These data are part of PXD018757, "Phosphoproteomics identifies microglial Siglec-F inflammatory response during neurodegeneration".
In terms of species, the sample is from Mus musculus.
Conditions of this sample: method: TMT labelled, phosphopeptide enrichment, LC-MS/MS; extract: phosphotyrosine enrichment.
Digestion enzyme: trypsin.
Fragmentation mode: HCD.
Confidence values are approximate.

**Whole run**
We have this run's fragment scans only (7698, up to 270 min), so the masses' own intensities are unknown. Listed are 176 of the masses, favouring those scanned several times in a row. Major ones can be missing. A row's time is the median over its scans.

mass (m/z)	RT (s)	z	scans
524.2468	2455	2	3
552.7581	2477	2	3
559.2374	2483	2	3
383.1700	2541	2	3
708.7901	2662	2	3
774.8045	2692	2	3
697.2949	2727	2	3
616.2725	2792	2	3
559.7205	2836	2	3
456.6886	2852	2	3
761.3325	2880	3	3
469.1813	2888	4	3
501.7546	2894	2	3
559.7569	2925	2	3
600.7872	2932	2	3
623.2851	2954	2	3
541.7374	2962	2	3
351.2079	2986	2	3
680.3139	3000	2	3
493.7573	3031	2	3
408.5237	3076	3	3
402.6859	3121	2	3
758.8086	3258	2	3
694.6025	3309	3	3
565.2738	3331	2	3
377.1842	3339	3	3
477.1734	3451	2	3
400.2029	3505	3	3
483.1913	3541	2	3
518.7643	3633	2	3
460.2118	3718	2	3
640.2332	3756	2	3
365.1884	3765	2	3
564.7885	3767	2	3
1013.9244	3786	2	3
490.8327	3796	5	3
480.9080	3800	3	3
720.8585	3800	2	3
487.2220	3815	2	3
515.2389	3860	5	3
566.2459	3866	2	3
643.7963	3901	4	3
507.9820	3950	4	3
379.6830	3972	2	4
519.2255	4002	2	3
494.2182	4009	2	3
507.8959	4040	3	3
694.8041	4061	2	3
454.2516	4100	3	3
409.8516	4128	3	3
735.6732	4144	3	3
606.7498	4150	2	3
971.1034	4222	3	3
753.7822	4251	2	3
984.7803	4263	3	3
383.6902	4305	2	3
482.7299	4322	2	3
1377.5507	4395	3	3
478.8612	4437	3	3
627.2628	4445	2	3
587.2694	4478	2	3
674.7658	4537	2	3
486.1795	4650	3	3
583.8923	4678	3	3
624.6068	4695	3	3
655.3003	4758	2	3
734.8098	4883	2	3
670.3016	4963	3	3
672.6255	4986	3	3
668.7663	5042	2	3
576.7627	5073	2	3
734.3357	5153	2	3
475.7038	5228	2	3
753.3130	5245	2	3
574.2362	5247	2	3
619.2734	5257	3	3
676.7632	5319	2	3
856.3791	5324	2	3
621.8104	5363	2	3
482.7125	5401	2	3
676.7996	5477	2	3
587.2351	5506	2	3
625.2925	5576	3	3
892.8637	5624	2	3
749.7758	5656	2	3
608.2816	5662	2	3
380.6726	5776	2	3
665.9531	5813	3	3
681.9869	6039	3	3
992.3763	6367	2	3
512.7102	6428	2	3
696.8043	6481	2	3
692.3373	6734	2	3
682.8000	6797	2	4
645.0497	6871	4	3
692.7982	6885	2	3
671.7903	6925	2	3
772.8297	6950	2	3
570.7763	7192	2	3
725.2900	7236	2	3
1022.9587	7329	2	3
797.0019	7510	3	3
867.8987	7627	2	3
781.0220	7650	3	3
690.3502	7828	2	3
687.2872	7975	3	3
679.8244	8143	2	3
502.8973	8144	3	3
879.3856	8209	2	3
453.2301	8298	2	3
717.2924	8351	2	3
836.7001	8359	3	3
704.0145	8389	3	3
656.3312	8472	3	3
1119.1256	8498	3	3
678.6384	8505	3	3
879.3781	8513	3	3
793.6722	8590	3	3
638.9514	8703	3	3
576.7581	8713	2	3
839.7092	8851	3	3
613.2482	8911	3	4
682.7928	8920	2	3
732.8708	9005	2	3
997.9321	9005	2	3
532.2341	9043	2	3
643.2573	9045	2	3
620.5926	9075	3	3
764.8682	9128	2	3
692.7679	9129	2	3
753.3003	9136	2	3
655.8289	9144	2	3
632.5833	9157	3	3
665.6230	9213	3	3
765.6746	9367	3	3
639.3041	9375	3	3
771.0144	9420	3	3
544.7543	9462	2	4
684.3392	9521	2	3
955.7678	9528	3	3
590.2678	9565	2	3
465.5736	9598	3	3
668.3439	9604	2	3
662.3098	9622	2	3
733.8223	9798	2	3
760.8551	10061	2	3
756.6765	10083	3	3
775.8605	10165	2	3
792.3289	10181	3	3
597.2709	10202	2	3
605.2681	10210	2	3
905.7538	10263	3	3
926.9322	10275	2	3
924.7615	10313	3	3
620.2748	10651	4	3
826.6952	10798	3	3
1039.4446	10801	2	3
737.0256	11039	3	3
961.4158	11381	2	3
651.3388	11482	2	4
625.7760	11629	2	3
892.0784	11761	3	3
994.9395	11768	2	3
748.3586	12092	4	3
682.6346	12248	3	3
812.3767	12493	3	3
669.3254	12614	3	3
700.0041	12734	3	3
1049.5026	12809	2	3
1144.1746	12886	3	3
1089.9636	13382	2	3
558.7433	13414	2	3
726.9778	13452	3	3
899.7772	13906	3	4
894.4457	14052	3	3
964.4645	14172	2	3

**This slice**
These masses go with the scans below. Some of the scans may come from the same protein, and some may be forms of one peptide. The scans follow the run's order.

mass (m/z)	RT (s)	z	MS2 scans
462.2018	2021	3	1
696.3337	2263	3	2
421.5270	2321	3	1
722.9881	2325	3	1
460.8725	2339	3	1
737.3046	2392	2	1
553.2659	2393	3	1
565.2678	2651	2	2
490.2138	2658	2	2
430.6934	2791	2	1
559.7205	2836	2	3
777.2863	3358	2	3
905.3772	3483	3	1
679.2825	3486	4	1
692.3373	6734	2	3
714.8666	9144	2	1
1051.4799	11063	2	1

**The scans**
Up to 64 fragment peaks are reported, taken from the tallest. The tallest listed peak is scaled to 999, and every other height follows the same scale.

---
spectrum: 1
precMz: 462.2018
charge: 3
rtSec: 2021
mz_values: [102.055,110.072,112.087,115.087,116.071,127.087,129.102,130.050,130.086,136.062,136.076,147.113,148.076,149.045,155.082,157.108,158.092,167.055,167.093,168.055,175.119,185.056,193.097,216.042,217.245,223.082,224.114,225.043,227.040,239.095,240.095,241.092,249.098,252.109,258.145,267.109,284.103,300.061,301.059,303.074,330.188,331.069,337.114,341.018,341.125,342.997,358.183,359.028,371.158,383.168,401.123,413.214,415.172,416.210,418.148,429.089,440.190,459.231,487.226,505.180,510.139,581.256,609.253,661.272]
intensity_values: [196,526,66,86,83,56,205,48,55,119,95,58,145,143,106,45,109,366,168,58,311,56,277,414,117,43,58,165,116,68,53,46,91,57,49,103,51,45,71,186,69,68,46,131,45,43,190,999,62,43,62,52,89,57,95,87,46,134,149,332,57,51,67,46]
Best candidate: RGSGELY[Phospho]EHEK (confidence 0.65)
Protein: Phosphatidylinositol 4,5-bisphosphate 3-kinase catalytic subunit delta isoform (Pik3cd, O35904), if the peptide is right
Interpreted peaks: 102.055 immonium E, 110.072 immonium H, 112.087 immonium R-NH3, 129.102 y1-H2O, 130.086 y1-NH3, 136.076 immonium Y, 147.113 y1, 216.042 immonium Y(ph), 258.145 y2-H2O, 330.188 a4, 358.183 b4, 413.214 y3, 459.231 a5, 487.226 b5

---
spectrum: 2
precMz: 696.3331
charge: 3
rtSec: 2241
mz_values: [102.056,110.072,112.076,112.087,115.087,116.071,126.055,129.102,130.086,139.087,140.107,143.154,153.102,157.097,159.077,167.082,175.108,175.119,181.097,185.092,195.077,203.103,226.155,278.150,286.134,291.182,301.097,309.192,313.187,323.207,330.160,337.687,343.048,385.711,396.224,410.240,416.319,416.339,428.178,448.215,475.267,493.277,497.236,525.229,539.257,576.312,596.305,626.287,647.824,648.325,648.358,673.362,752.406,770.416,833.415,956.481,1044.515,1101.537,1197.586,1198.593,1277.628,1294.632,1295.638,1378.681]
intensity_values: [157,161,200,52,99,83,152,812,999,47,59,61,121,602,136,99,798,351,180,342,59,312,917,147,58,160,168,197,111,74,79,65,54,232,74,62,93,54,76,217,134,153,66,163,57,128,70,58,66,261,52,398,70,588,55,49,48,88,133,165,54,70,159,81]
Best candidate: TTPSPKT[Phospho]PPGSGEPPKSGER (confidence 0.70); else TTPS[Phospho]PKTPPGSGEPPKSGER (confidence 0.15); else TT[Phospho]PSPKTPPGSGEPPKSGER (confidence 0.10)
Protein: Microtubule-associated protein tau (Mapt, P10637)
Interpreted peaks, taking the likeliest candidate: 102.056 immonium E, 112.087 immonium R-NH3, 175.108 a2, 175.119 y1, 181.097 y3 2+, 185.092 b2-H2O, 203.103 b2, 313.187 int. SPK, 323.207 int. PPK, 385.711 y7 2+, 410.240 int. PSPK, 428.178 int. PGSGE, 448.215 y4, 525.229 int. PPGSGE, 576.312 y5, 596.305 int. PPKSGE, 647.824 y13 2+, 673.362 y6, 752.406 y7-H2O, 770.416 y7, 956.481 y9, 1197.586 y12, 1198.593 y12 isotope, 1294.632 y13

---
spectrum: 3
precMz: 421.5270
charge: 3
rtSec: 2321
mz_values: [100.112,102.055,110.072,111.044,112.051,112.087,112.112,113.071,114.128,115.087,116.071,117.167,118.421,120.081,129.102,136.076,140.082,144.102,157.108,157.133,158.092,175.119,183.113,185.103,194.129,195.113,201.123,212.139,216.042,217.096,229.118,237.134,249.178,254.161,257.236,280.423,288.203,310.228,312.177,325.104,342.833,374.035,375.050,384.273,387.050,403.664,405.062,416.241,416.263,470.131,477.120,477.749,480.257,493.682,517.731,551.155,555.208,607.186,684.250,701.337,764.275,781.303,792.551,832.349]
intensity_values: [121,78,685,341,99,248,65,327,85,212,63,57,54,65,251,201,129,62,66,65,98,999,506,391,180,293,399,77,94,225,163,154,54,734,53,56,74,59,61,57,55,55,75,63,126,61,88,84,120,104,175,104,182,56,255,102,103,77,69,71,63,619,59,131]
Best candidate: LDPRPEY[Phospho]HR (confidence 0.99)
Protein: Gephyrin (Gphn, Q8BUV3)
Interpreted peaks: 102.055 immonium E, 110.072 immonium H, 112.087 immonium R-NH3, 136.076 immonium Y, 157.108 y1-H2O, 158.092 y1-NH3, 175.119 y1, 201.123 a2, 216.042 immonium Y(ph), 229.118 b2, 312.177 y2, 470.131 int. PEY[Phospho], 480.257 int. PRPE, 517.731 y7 2+, 555.208 y3, 607.186 int. PEY[Phospho]H, 684.250 y4, 764.275 y5-NH3, 781.303 y5

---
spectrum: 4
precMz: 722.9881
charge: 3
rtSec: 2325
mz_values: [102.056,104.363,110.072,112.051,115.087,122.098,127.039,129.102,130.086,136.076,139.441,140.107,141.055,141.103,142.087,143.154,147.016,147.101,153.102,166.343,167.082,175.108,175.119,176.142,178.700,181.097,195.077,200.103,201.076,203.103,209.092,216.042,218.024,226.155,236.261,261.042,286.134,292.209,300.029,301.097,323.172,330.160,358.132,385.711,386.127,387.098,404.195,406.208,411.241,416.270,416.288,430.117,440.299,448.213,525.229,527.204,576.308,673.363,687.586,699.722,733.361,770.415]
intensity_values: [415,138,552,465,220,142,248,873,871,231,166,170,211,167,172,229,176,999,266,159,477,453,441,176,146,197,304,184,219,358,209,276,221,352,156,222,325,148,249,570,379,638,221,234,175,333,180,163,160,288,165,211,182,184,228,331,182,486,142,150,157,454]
Best candidate: TTPS[Phospho]PKT[Phospho]PPGSGEPPKSGER (confidence 0.60); else TTPSPKT[Phospho]PPGS[Phospho]GEPPKSGER (confidence 0.10); else TTPS[Phospho]PKTPPGS[Phospho]GEPPKSGER (confidence 0.10)
Protein: Microtubule-associated protein tau (Mapt, P10637)
Interpreted peaks, taking the likeliest candidate: 102.056 immonium E, 175.108 a2, 175.119 y1, 181.097 y3 2+, 203.103 b2, 385.711 y7 2+, 448.213 y4, 576.308 y5, 673.363 y6, 770.415 y7

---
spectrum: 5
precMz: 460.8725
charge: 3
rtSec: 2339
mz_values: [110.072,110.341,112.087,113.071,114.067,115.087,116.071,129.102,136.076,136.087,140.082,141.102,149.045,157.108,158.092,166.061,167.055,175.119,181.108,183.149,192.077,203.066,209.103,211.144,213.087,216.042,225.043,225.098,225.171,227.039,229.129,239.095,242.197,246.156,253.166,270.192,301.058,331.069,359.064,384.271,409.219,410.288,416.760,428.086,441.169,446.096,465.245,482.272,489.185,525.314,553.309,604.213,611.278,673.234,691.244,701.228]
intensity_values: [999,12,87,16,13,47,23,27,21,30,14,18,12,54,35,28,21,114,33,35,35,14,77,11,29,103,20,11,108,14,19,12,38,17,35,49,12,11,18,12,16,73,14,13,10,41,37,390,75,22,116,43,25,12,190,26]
Best candidate: RLPDAHSDY[Phospho]AR (confidence 0.99)
Protein: RNA-binding protein 14 (Rbm14, Q8C2Q3)
Interpreted peaks: 110.072 immonium H, 112.087 immonium R-NH3, 136.076 immonium Y, 157.108 y1-H2O, 158.092 y1-NH3, 175.119 y1, 181.108 int. AH-CO, 183.149 int. LP-CO, 203.066 int. SD, 209.103 int. AH, 211.144 int. LP, 213.087 int. PD, 216.042 immonium Y(ph), 225.098 int. HS, 229.129 y2-NH3, 242.197 a2, 246.156 y2, 253.166 b2-NH3, 270.192 b2, 331.069 int. DY[Phospho]-CO, 359.064 int. DY[Phospho], 428.086 int. SDY[Phospho]-H2O, 441.169 y7-H2O 2+, 446.096 int. SDY[Phospho], 465.245 b4-NH3, 482.272 b4, 489.185 y3, 525.314 a5, 553.309 b5, 604.213 y4, 673.234 y5-H2O, 691.244 y5

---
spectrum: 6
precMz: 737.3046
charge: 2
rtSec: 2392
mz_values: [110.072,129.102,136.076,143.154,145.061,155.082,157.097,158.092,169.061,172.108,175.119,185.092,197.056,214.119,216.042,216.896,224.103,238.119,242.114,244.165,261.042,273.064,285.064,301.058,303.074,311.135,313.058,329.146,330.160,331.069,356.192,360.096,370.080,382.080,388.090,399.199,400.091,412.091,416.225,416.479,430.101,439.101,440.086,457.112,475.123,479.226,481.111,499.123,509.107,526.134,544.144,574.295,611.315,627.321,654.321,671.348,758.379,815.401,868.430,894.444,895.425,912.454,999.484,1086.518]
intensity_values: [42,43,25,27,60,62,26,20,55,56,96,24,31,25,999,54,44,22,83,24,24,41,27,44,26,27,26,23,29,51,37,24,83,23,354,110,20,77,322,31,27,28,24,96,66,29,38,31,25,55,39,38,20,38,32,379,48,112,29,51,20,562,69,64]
Best candidate: SGY[Phospho]SSPGSPGTPGSR (confidence 0.99)
Protein: Microtubule-associated protein tau (Mapt, P10637)
Interpreted peaks: 136.076 immonium Y, 145.061 b2, 155.082 int. PG, 157.097 int. SP-CO, 158.092 y1-NH3, 175.119 y1, 185.092 int. SP, 216.042 immonium Y(ph), 224.103 int. SPG-H2O, 242.114 int. SPG, 273.064 int. GY[Phospho]-CO, 301.058 int. GY[Phospho], 303.074 int. Y[Phospho]S-CO, 313.058 int. Y[Phospho]S-H2O, 329.146 int. SSPG, 331.069 int. Y[Phospho]S, 360.096 a3, 370.080 b3-H2O, 388.090 b3, 399.199 y4-NH3, 416.225 y4, 457.112 b4-H2O, 475.123 b4, 544.144 b5-H2O, 574.295 y6, 654.321 y7-NH3, 671.348 y7, 758.379 y8, 815.401 y9, 894.444 y10-H2O, 895.425 y10-NH3, 912.454 y10, 999.484 y11, 1086.518 y12

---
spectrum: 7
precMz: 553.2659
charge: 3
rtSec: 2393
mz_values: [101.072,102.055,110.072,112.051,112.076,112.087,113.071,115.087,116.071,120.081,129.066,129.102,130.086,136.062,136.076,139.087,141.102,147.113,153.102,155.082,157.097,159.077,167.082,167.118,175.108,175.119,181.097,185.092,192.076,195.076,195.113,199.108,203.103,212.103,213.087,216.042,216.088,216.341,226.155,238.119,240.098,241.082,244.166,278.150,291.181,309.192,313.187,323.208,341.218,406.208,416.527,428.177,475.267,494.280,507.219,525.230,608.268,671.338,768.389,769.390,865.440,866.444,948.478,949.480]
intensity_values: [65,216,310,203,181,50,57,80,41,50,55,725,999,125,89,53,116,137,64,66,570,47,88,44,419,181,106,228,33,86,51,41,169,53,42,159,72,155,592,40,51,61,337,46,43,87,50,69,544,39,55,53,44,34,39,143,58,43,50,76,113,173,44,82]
Best candidate: TTPSPKT[Phospho]PPGSGEPPK (confidence 0.90)
Protein: Microtubule-associated protein tau (Mapt, P10637)
Interpreted peaks: 102.055 immonium E, 129.102 y1-H2O, 130.086 y1-NH3, 147.113 y1, 175.108 a2, 185.092 b2-H2O, 203.103 b2, 226.155 y2-H2O, 244.166 y2, 313.187 int. SPK, 323.208 y3-H2O, 341.218 y3, 428.177 int. PGSGE, 525.230 int. PPGSGE, 671.338 y7, 768.389 y8, 865.440 y9, 948.478 y10-H3PO4

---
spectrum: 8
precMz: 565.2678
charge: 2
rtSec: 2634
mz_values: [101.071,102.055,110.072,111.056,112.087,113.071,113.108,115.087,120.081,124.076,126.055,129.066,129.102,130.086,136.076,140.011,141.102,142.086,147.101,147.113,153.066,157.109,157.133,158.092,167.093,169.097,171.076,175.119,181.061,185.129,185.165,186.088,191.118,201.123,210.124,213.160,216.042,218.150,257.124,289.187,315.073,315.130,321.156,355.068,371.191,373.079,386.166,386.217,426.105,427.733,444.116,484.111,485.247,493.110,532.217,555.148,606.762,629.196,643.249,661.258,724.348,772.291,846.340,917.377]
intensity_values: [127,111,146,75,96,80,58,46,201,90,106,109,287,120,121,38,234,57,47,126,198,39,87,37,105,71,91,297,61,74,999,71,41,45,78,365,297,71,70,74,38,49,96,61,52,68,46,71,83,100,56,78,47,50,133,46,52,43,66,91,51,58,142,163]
Best candidate: VLAGQEY[Phospho]AAK (confidence 0.99)
Protein: Calcium/calmodulin-dependent protein kinase type II subunit alpha (Camk2a, P11798)
Interpreted peaks: 101.071 immonium Q, 102.055 immonium E, 129.102 y1-H2O, 130.086 y1-NH3, 136.076 immonium Y, 147.113 y1, 185.165 a2, 201.123 y2-NH3, 213.160 b2, 216.042 immonium Y(ph), 218.150 y2, 257.124 int. AGQ, 289.187 y3, 315.130 int. GQE, 386.166 int. AGQE, 426.105 int. EY[Phospho]A-H2O, 444.116 int. EY[Phospho]A, 532.217 y4, 643.249 y5-H2O, 661.258 y5, 772.291 y6-NH3, 846.340 y7, 917.377 y8

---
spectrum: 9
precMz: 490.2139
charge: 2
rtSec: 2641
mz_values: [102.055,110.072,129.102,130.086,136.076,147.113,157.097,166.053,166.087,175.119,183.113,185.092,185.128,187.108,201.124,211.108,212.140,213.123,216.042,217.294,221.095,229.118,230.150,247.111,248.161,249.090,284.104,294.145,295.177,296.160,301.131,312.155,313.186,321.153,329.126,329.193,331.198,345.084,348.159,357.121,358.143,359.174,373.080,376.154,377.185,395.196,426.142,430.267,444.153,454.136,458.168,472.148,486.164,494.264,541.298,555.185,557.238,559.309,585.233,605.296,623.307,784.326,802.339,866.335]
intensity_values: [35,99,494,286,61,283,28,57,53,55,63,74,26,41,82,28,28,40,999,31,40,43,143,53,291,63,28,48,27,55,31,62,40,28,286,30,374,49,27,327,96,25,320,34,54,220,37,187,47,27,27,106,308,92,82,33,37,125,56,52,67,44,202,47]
Best candidate: LY[Phospho]EVM[Oxidation]TK (confidence 0.99)
Protein: Amphiphysin (Amph, Q7TQF7)
Interpreted peaks: 102.055 immonium E, 129.102 y1-H2O, 130.086 y1-NH3, 136.076 immonium Y, 147.113 y1, 216.042 immonium Y(ph), 230.150 y2-H2O, 248.161 y2, 312.155 y5 2+, 329.126 a2, 331.198 y3-CH4SO, 348.159 int. VM[Oxidation]T, 357.121 b2, 358.143 int. EVM[Oxidation]-H2O, 376.154 int. EVM[Oxidation], 377.185 y3-H2O, 395.196 y3, 430.267 y4-CH4SO, 454.136 int. Y[Phospho]EV-H2O, 458.168 a3, 472.148 int. Y[Phospho]EV, 486.164 b3, 494.264 y4, 557.238 a4, 559.309 y5-CH4SO, 585.233 b4, 605.296 y5-H2O, 623.307 y5, 802.339 y6-CH4SO, 866.335 y6

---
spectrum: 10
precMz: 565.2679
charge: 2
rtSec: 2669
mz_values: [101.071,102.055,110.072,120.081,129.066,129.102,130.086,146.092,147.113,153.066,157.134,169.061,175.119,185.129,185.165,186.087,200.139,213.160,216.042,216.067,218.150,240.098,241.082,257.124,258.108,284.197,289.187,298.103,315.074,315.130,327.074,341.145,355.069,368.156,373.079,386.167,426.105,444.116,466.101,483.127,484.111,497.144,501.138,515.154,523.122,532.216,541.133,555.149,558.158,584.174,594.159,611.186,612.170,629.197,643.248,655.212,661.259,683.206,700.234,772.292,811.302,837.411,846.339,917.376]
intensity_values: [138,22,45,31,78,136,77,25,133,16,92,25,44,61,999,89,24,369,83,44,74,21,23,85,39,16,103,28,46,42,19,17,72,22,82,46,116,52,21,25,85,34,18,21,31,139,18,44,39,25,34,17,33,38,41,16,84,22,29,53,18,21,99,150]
The same precursor as scan 8. Recurring here: that scan's b2, y1, y2, y3, y4, y5, y7 and y8.
Best candidate: VLAGQEY[Phospho]AAK (confidence 0.99)
Protein: Calcium/calmodulin-dependent protein kinase type II subunit alpha (Camk2a, P11798)
Interpreted peaks: 101.071 immonium Q, 102.055 immonium E, 129.066 int. AG, 129.102 y1-H2O, 130.086 y1-NH3, 147.113 y1, 157.134 int. LA-CO, 185.129 int. LA, 185.165 a2, 186.087 int. GQ, 200.139 y2-H2O, 213.160 b2, 216.042 immonium Y(ph), 218.150 y2, 240.098 int. QE-H2O, 257.124 int. AGQ, 258.108 int. QE, 284.197 b3, 289.187 y3, 315.074 int. Y[Phospho]A, 315.130 int. GQE, 355.069 int. EY[Phospho]-H2O, 373.079 int. EY[Phospho], 386.167 int. AGQE, 426.105 int. EY[Phospho]A-H2O, 444.116 int. EY[Phospho]A, 483.127 int. QEY[Phospho]-H2O, 501.138 int. QEY[Phospho], 515.154 int. EY[Phospho]AA, 532.216 y4, 558.158 int. GQEY[Phospho], 643.248 y5-H2O, 661.259 y5, 772.292 y6-NH3, 846.339 y7, 917.376 y8

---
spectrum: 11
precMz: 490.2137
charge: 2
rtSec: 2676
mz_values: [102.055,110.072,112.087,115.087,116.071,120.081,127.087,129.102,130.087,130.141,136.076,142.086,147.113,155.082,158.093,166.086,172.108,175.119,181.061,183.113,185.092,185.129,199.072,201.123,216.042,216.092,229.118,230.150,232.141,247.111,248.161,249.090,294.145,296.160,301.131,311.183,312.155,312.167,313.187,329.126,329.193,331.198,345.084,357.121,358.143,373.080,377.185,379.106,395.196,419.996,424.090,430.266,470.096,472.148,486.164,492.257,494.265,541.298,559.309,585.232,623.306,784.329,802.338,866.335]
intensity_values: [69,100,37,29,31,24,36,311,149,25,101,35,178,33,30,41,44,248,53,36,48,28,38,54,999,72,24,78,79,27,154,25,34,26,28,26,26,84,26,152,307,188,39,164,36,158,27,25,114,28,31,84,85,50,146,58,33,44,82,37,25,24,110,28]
Same precursor as scan 9. The peaks in common include scan 9's b4, y1, y2, y3, y4, y5, y5 2+ and y6.
Best candidate: LY[Phospho]EVM[Oxidation]TK (confidence 0.99)
Protein: Amphiphysin (Amph, Q7TQF7)
Interpreted peaks: 102.055 immonium E, 129.102 y1-H2O, 130.087 y1-NH3, 136.076 immonium Y, 147.113 y1, 216.042 immonium Y(ph), 230.150 y2-H2O, 248.161 y2, 312.155 y5 2+, 329.126 a2, 331.198 y3-CH4SO, 357.121 b2, 377.185 y3-H2O, 395.196 y3, 430.266 y4-CH4SO, 472.148 int. Y[Phospho]EV, 486.164 b3, 494.265 y4, 559.309 y5-CH4SO, 585.232 b4, 623.306 y5, 802.338 y6-CH4SO, 866.335 y6

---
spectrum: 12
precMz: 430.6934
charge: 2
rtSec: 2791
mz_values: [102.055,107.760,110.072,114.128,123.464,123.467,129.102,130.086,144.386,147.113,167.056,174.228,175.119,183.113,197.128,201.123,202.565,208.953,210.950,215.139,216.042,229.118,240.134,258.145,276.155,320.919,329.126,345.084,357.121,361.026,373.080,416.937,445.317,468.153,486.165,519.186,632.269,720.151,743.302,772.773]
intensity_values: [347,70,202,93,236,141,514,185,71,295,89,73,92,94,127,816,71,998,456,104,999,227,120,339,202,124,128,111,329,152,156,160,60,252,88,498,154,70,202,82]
Best candidate: not identified

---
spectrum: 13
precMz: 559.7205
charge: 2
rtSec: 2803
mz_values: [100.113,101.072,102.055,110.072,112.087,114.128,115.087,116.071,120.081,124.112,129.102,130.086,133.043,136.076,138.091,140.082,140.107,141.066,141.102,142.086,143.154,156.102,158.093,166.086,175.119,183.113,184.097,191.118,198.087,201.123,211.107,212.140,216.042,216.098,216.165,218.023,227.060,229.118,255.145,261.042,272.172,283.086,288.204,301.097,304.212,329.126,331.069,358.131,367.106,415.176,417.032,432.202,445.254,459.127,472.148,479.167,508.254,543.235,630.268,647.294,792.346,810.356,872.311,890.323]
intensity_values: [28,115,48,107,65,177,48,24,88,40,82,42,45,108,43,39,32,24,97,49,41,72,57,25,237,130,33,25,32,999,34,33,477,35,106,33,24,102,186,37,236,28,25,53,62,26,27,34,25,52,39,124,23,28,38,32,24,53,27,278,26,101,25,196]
Best candidate: DLY[Phospho]SQC[Carbamidomethyl]PR (confidence 0.99)
Protein: Prickle-like protein 2 (Prickle2, Q80Y24)
Interpreted peaks: 101.072 immonium Q, 112.087 immonium R-NH3, 133.043 immonium C(cam), 136.076 immonium Y, 158.093 y1-NH3, 175.119 y1, 198.087 int. SQ-H2O, 201.123 a2, 211.107 b2-H2O, 216.042 immonium Y(ph), 216.098 int. SQ, 229.118 b2, 255.145 y2-NH3, 272.172 y2, 331.069 int. Y[Phospho]S, 415.176 y3-NH3, 432.202 y3, 459.127 int. Y[Phospho]SQ, 472.148 b3, 543.235 y4-NH3, 630.268 y5-NH3, 647.294 y5, 872.311 y6-H2O, 890.323 y6

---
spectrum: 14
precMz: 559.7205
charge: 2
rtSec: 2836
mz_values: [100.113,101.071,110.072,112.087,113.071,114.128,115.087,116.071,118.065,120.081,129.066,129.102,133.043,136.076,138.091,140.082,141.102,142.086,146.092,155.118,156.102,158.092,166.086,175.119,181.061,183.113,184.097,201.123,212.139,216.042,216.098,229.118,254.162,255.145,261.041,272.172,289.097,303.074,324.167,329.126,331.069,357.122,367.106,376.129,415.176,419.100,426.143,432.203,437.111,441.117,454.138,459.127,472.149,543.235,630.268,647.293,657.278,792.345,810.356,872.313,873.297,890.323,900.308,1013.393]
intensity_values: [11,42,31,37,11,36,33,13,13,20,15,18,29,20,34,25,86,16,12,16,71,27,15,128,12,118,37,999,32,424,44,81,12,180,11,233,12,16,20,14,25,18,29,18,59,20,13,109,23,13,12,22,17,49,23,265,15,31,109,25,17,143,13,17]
The same precursor as scan 13. The peaks in common include that scan's b2, b3, y1, y2, y3, y5 and y6.
Best candidate: DLY[Phospho]SQC[Carbamidomethyl]PR (confidence 0.99)
Protein: Prickle-like protein 2 (Prickle2, Q80Y24)
Interpreted peaks: 101.071 immonium Q, 112.087 immonium R-NH3, 133.043 immonium C(cam), 136.076 immonium Y, 158.092 y1-NH3, 175.119 y1, 201.123 a2, 216.042 immonium Y(ph), 216.098 int. SQ, 229.118 b2, 254.162 y2-H2O, 255.145 y2-NH3, 272.172 y2, 289.097 int. QC[Carbamidomethyl], 303.074 int. Y[Phospho]S-CO, 329.126 int. LY[Phospho]-CO, 331.069 int. Y[Phospho]S, 357.122 int. LY[Phospho], 376.129 int. SQC[Carbamidomethyl], 415.176 y3-NH3, 432.203 y3, 441.117 int. Y[Phospho]SQ-H2O, 454.138 b3-H2O, 459.127 int. Y[Phospho]SQ, 472.149 b3, 543.235 y4-NH3, 630.268 y5-NH3, 647.293 y5, 872.313 y6-H2O, 873.297 y6-NH3, 890.323 y6

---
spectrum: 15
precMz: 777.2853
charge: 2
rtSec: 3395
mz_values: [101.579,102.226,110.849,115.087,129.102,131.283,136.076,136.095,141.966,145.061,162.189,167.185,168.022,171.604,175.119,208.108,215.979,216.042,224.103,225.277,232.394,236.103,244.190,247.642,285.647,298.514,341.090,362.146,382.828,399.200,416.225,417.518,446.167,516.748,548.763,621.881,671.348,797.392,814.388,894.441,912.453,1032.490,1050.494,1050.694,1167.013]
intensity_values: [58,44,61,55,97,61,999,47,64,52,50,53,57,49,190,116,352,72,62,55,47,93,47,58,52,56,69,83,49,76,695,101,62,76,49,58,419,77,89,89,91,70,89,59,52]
Best candidate: SGYS[Phospho]S[Phospho]PGSPGTPGSR (confidence 0.50); else SGY[Phospho]SS[Phospho]PGSPGTPGSR (confidence 0.25); else SGYSS[Phospho]PGS[Phospho]PGTPGSR (confidence 0.05)
Protein: Microtubule-associated protein tau (Mapt, P10637), if the peptide is right
Interpreted peaks, taking the likeliest candidate: 136.076 immonium Y, 145.061 b2, 175.119 y1, 399.200 y4-NH3, 416.225 y4, 671.348 y7, 797.392 y9-H2O, 894.441 y10-H2O, 912.453 y10

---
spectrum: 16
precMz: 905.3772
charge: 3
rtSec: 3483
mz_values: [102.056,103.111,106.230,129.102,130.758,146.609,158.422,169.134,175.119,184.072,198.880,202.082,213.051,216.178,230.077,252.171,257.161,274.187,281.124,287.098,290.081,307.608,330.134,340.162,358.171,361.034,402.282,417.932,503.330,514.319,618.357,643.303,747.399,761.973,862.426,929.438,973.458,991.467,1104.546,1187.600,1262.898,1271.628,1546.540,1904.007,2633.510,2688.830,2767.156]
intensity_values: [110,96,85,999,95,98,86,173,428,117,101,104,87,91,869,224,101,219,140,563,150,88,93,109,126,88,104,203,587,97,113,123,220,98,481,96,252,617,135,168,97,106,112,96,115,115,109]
Best candidate: NDGVKESSES[Phospho]TNTT[Phospho]IEDEDTKVR (confidence 0.15); else NDGVKESS[Phospho]ESTNTT[Phospho]IEDEDTKVR (confidence 0.10); else NDGVKES[Phospho]SESTNTT[Phospho]IEDEDTKVR (confidence 0.10); else NDGVKESSEST[Phospho]NTT[Phospho]IEDEDTKVR (confidence 0.10)
Protein: Calcium/calmodulin-dependent protein kinase type II subunit alpha (Camk2a, P11798), if the peptide is right
Interpreted peaks, taking the likeliest candidate: 102.056 immonium E, 175.119 y1, 202.082 a2, 213.051 b2-NH3, 230.077 b2, 252.171 y4 2+, 257.161 y2-NH3, 274.187 y2, 287.098 b3, 402.282 y3, 503.330 y4, 618.357 y5, 643.303 b6, 747.399 y6, 862.426 y7, 973.458 y8-H2O, 991.467 y8, 1104.546 y9, 1187.600 y10-H3PO4

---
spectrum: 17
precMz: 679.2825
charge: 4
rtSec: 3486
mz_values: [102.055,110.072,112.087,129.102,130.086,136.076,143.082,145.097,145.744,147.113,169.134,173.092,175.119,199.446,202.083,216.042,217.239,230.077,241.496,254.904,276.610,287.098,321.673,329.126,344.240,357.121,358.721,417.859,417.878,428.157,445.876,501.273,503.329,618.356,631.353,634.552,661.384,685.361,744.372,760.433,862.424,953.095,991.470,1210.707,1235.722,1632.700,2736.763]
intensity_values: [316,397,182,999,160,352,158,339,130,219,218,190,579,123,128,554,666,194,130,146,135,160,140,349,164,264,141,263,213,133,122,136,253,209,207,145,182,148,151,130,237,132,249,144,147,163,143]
Best candidate: NDGVKES[Phospho]SES[Phospho]TNTTIEDEDTKVR (confidence 0.10); else NDGVKESS[Phospho]ES[Phospho]TNTTIEDEDTKVR (confidence 0.05); else NDGVKESS[Phospho]ESTNTT[Phospho]IEDEDTKVR (confidence 0.05); else NDGVKESS[Phospho]ESTNT[Phospho]TIEDEDTKVR (confidence 0.05)
Protein: Calcium/calmodulin-dependent protein kinase type II subunit alpha (Camk2a, P11798), if the peptide is right
Interpreted peaks, taking the likeliest candidate: 102.055 immonium E, 112.087 immonium R-NH3, 175.119 y1, 202.083 a2, 230.077 b2, 287.098 b3, 503.329 y4, 618.356 y5, 862.424 y7, 991.470 y8

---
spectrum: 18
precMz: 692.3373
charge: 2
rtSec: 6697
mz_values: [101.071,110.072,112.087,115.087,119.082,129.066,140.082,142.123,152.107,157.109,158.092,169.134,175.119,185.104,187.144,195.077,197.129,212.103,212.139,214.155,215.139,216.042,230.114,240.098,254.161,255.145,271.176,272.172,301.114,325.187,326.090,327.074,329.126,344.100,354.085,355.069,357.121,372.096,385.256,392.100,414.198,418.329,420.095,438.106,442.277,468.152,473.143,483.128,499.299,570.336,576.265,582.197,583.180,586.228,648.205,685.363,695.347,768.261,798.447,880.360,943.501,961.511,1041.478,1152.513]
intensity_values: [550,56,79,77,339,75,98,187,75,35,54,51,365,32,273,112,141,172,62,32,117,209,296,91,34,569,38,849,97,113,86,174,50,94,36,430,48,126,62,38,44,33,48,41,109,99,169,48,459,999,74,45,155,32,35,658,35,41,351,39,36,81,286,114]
Best candidate: ITQY[Phospho]LDAGGIPR (confidence 0.80); else IT[Phospho]QYLDAGGIPR (confidence 0.15)
Protein: Calcium/calmodulin-dependent protein kinase type II subunit alpha (Camk2a, P11798)
Interpreted peaks, taking the likeliest candidate: 101.071 immonium Q, 112.087 immonium R-NH3, 129.066 int. AG, 157.109 y1-H2O, 158.092 y1-NH3, 175.119 y1, 187.144 a2, 197.129 b2-H2O, 212.103 int. TQ-H2O, 215.139 b2, 216.042 immonium Y(ph), 230.114 int. TQ, 254.161 y2-H2O, 255.145 y2-NH3, 272.172 y2, 301.114 int. DAGG, 325.187 b3-H2O, 329.126 int. Y[Phospho]L-CO, 344.100 int. QY[Phospho]-CO, 357.121 int. Y[Phospho]L, 372.096 int. QY[Phospho], 385.256 y3, 442.277 y4, 473.143 int. TQY[Phospho], 499.299 y5, 570.336 y6, 576.265 y10-H2O 2+, 586.228 b4, 685.363 y7, 798.447 y8, 1041.478 y9, 1152.513 y10-NH3

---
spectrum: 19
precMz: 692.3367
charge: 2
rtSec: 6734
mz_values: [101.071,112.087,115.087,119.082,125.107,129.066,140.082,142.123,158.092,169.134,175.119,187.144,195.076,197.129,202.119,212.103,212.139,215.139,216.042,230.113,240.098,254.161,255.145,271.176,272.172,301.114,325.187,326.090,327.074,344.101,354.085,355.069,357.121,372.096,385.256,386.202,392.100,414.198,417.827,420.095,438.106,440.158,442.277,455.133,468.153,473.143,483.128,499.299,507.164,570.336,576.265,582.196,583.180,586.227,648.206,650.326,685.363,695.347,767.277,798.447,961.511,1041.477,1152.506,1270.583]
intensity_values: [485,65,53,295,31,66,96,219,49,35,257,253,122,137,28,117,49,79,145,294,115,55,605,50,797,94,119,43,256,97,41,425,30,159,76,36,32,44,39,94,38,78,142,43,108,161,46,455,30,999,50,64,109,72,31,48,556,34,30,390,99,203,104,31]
Best candidate: ITQY[Phospho]LDAGGIPR (confidence 0.98)
Protein: Calcium/calmodulin-dependent protein kinase type II subunit alpha (Camk2a, P11798)
Interpreted peaks: 101.071 immonium Q, 112.087 immonium R-NH3, 129.066 int. AG, 158.092 y1-NH3, 175.119 y1, 187.144 a2, 197.129 b2-H2O, 202.119 int. TQ-CO, 212.103 int. TQ-H2O, 215.139 b2, 216.042 immonium Y(ph), 230.113 int. TQ, 254.161 y2-H2O, 255.145 y2-NH3, 272.172 y2, 301.114 int. DAGG, 325.187 b3-H2O, 344.101 int. QY[Phospho]-CO, 357.121 int. Y[Phospho]L, 372.096 int. QY[Phospho], 385.256 y3, 442.277 y4, 455.133 int. TQY[Phospho]-H2O, 473.143 int. TQY[Phospho], 499.299 y5, 570.336 y6, 576.265 y10-H2O 2+, 586.227 b4, 685.363 y7, 798.447 y8, 1041.477 y9, 1152.506 y10-NH3, 1270.583 y11

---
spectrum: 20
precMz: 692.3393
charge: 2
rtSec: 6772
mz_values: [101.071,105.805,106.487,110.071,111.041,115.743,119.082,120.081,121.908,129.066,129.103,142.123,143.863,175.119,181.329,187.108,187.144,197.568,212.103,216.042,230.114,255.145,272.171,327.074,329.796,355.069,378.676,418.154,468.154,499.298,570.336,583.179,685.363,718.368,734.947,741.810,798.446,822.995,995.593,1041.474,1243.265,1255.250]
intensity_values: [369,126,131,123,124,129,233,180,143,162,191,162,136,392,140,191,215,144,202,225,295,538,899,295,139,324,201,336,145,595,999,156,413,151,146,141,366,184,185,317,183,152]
The same precursor as scan 19. Shared peaks include that scan's y1, y2, y5, y6, y7, y8 and y9.
Best candidate: ITQY[Phospho]LDAGGIPR (confidence 0.90); else IT[Phospho]QYLDAGGIPR (confidence 0.10)
Protein: Calcium/calmodulin-dependent protein kinase type II subunit alpha (Camk2a, P11798)
Interpreted peaks, taking the likeliest candidate: 101.071 immonium Q, 129.066 int. AG, 175.119 y1, 187.144 a2, 212.103 int. TQ-H2O, 216.042 immonium Y(ph), 230.114 int. TQ, 255.145 y2-NH3, 272.171 y2, 499.298 y5, 570.336 y6, 685.363 y7, 798.446 y8, 1041.474 y9

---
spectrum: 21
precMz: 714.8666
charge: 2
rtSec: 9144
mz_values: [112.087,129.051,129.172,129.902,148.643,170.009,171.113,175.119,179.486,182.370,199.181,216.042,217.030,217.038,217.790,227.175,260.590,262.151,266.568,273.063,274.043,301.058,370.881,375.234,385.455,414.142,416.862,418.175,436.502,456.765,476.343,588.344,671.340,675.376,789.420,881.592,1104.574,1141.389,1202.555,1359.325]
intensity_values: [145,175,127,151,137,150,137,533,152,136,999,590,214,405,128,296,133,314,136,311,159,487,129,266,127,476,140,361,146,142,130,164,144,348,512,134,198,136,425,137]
Best candidate: ILGY[Phospho]LNSNVLSR (confidence 0.99)
Protein: Sodium-dependent neutral amino acid transporter SLC6A17 (Slc6a17, Q8BJI1)
Interpreted peaks: 112.087 immonium R-NH3, 175.119 y1, 199.181 a2, 216.042 immonium Y(ph), 227.175 b2, 262.151 y2, 375.234 y3, 414.142 int. LGY[Phospho], 588.344 y5, 675.376 y6, 789.420 y7, 1202.555 y10

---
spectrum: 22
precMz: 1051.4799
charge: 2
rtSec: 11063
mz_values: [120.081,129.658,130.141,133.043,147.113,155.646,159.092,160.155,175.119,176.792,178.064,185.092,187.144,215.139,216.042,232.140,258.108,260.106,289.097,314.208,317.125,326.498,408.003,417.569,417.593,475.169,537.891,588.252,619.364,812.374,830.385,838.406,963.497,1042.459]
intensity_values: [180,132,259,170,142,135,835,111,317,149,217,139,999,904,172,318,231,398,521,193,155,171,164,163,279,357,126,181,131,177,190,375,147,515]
Best candidate: TIVC[Carbamidomethyl]QESELPDELLY[Phospho]GR (confidence 0.99)
Protein: LanC-like protein 2 (Lancl2, Q9JJK2)
Interpreted peaks: 133.043 immonium C(cam), 175.119 y1, 187.144 a2, 215.139 b2, 216.042 immonium Y(ph), 232.140 y2, 258.108 int. QE, 260.106 int. VC[Carbamidomethyl], 289.097 int. C[Carbamidomethyl]Q, 314.208 b3, 475.169 y3, 588.252 y4, 812.374 y6-H2O, 830.385 y6, 1042.459 y8

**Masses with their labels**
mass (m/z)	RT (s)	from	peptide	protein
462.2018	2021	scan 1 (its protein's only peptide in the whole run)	RGSGELY[Phospho]EHEK (uncertain)	Pik3cd, if the peptide is right (rests on one peptide)
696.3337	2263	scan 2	TTPSPKT[Phospho]PPGSGEPPKSGER (site uncertain)	Mapt
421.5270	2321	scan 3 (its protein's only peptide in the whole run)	LDPRPEY[Phospho]HR	Gphn (rests on one peptide)
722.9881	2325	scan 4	TTPS[Phospho]PKT[Phospho]PPGSGEPPKSGER (site uncertain)	Mapt
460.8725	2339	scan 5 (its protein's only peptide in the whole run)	RLPDAHSDY[Phospho]AR	Rbm14 (rests on one peptide)
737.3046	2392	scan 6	SGY[Phospho]SSPGSPGTPGSR	Mapt
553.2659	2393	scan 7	TTPSPKT[Phospho]PPGSGEPPK	Mapt
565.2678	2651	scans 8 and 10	VLAGQEY[Phospho]AAK	Camk2a
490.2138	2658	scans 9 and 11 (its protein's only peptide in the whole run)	LY[Phospho]EVM[Oxidation]TK	Amph (rests on one peptide)
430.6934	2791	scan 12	unknown	-
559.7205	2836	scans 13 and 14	DLY[Phospho]SQC[Carbamidomethyl]PR	Prickle2
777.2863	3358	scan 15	SGYS[Phospho]S[Phospho]PGSPGTPGSR (only a guess)	Mapt, if the peptide is right
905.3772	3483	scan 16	NDGVKESSES[Phospho]TNTT[Phospho]IEDEDTKVR (only a guess)	Camk2a, if the peptide is right
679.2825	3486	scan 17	NDGVKES[Phospho]SES[Phospho]TNTTIEDEDTKVR (only a guess)	Camk2a, if the peptide is right
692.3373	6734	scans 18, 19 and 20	ITQY[Phospho]LDAGGIPR	Camk2a
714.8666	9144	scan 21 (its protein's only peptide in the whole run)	ILGY[Phospho]LNSNVLSR	Slc6a17 (rests on one peptide)
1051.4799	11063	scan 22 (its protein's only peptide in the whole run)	TIVC[Carbamidomethyl]QESELPDELLY[Phospho]GR	Lancl2 (rests on one peptide)

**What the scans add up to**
- Scans 2, 4, 6 and 7: 3 peptides of Microtubule-associated protein tau (Mapt, P10637). These scans cover residues 467-501 of its 733 residues. Scan 15 may belong here too.
- Scans 8, 10, 18, 19 and 20: 2 peptides of Calcium/calmodulin-dependent protein kinase type II subunit alpha (Camk2a, P11798). These scans cover residues 33-42 and 434-445 of its 478 residues. Scans 16 and 17 may belong here too.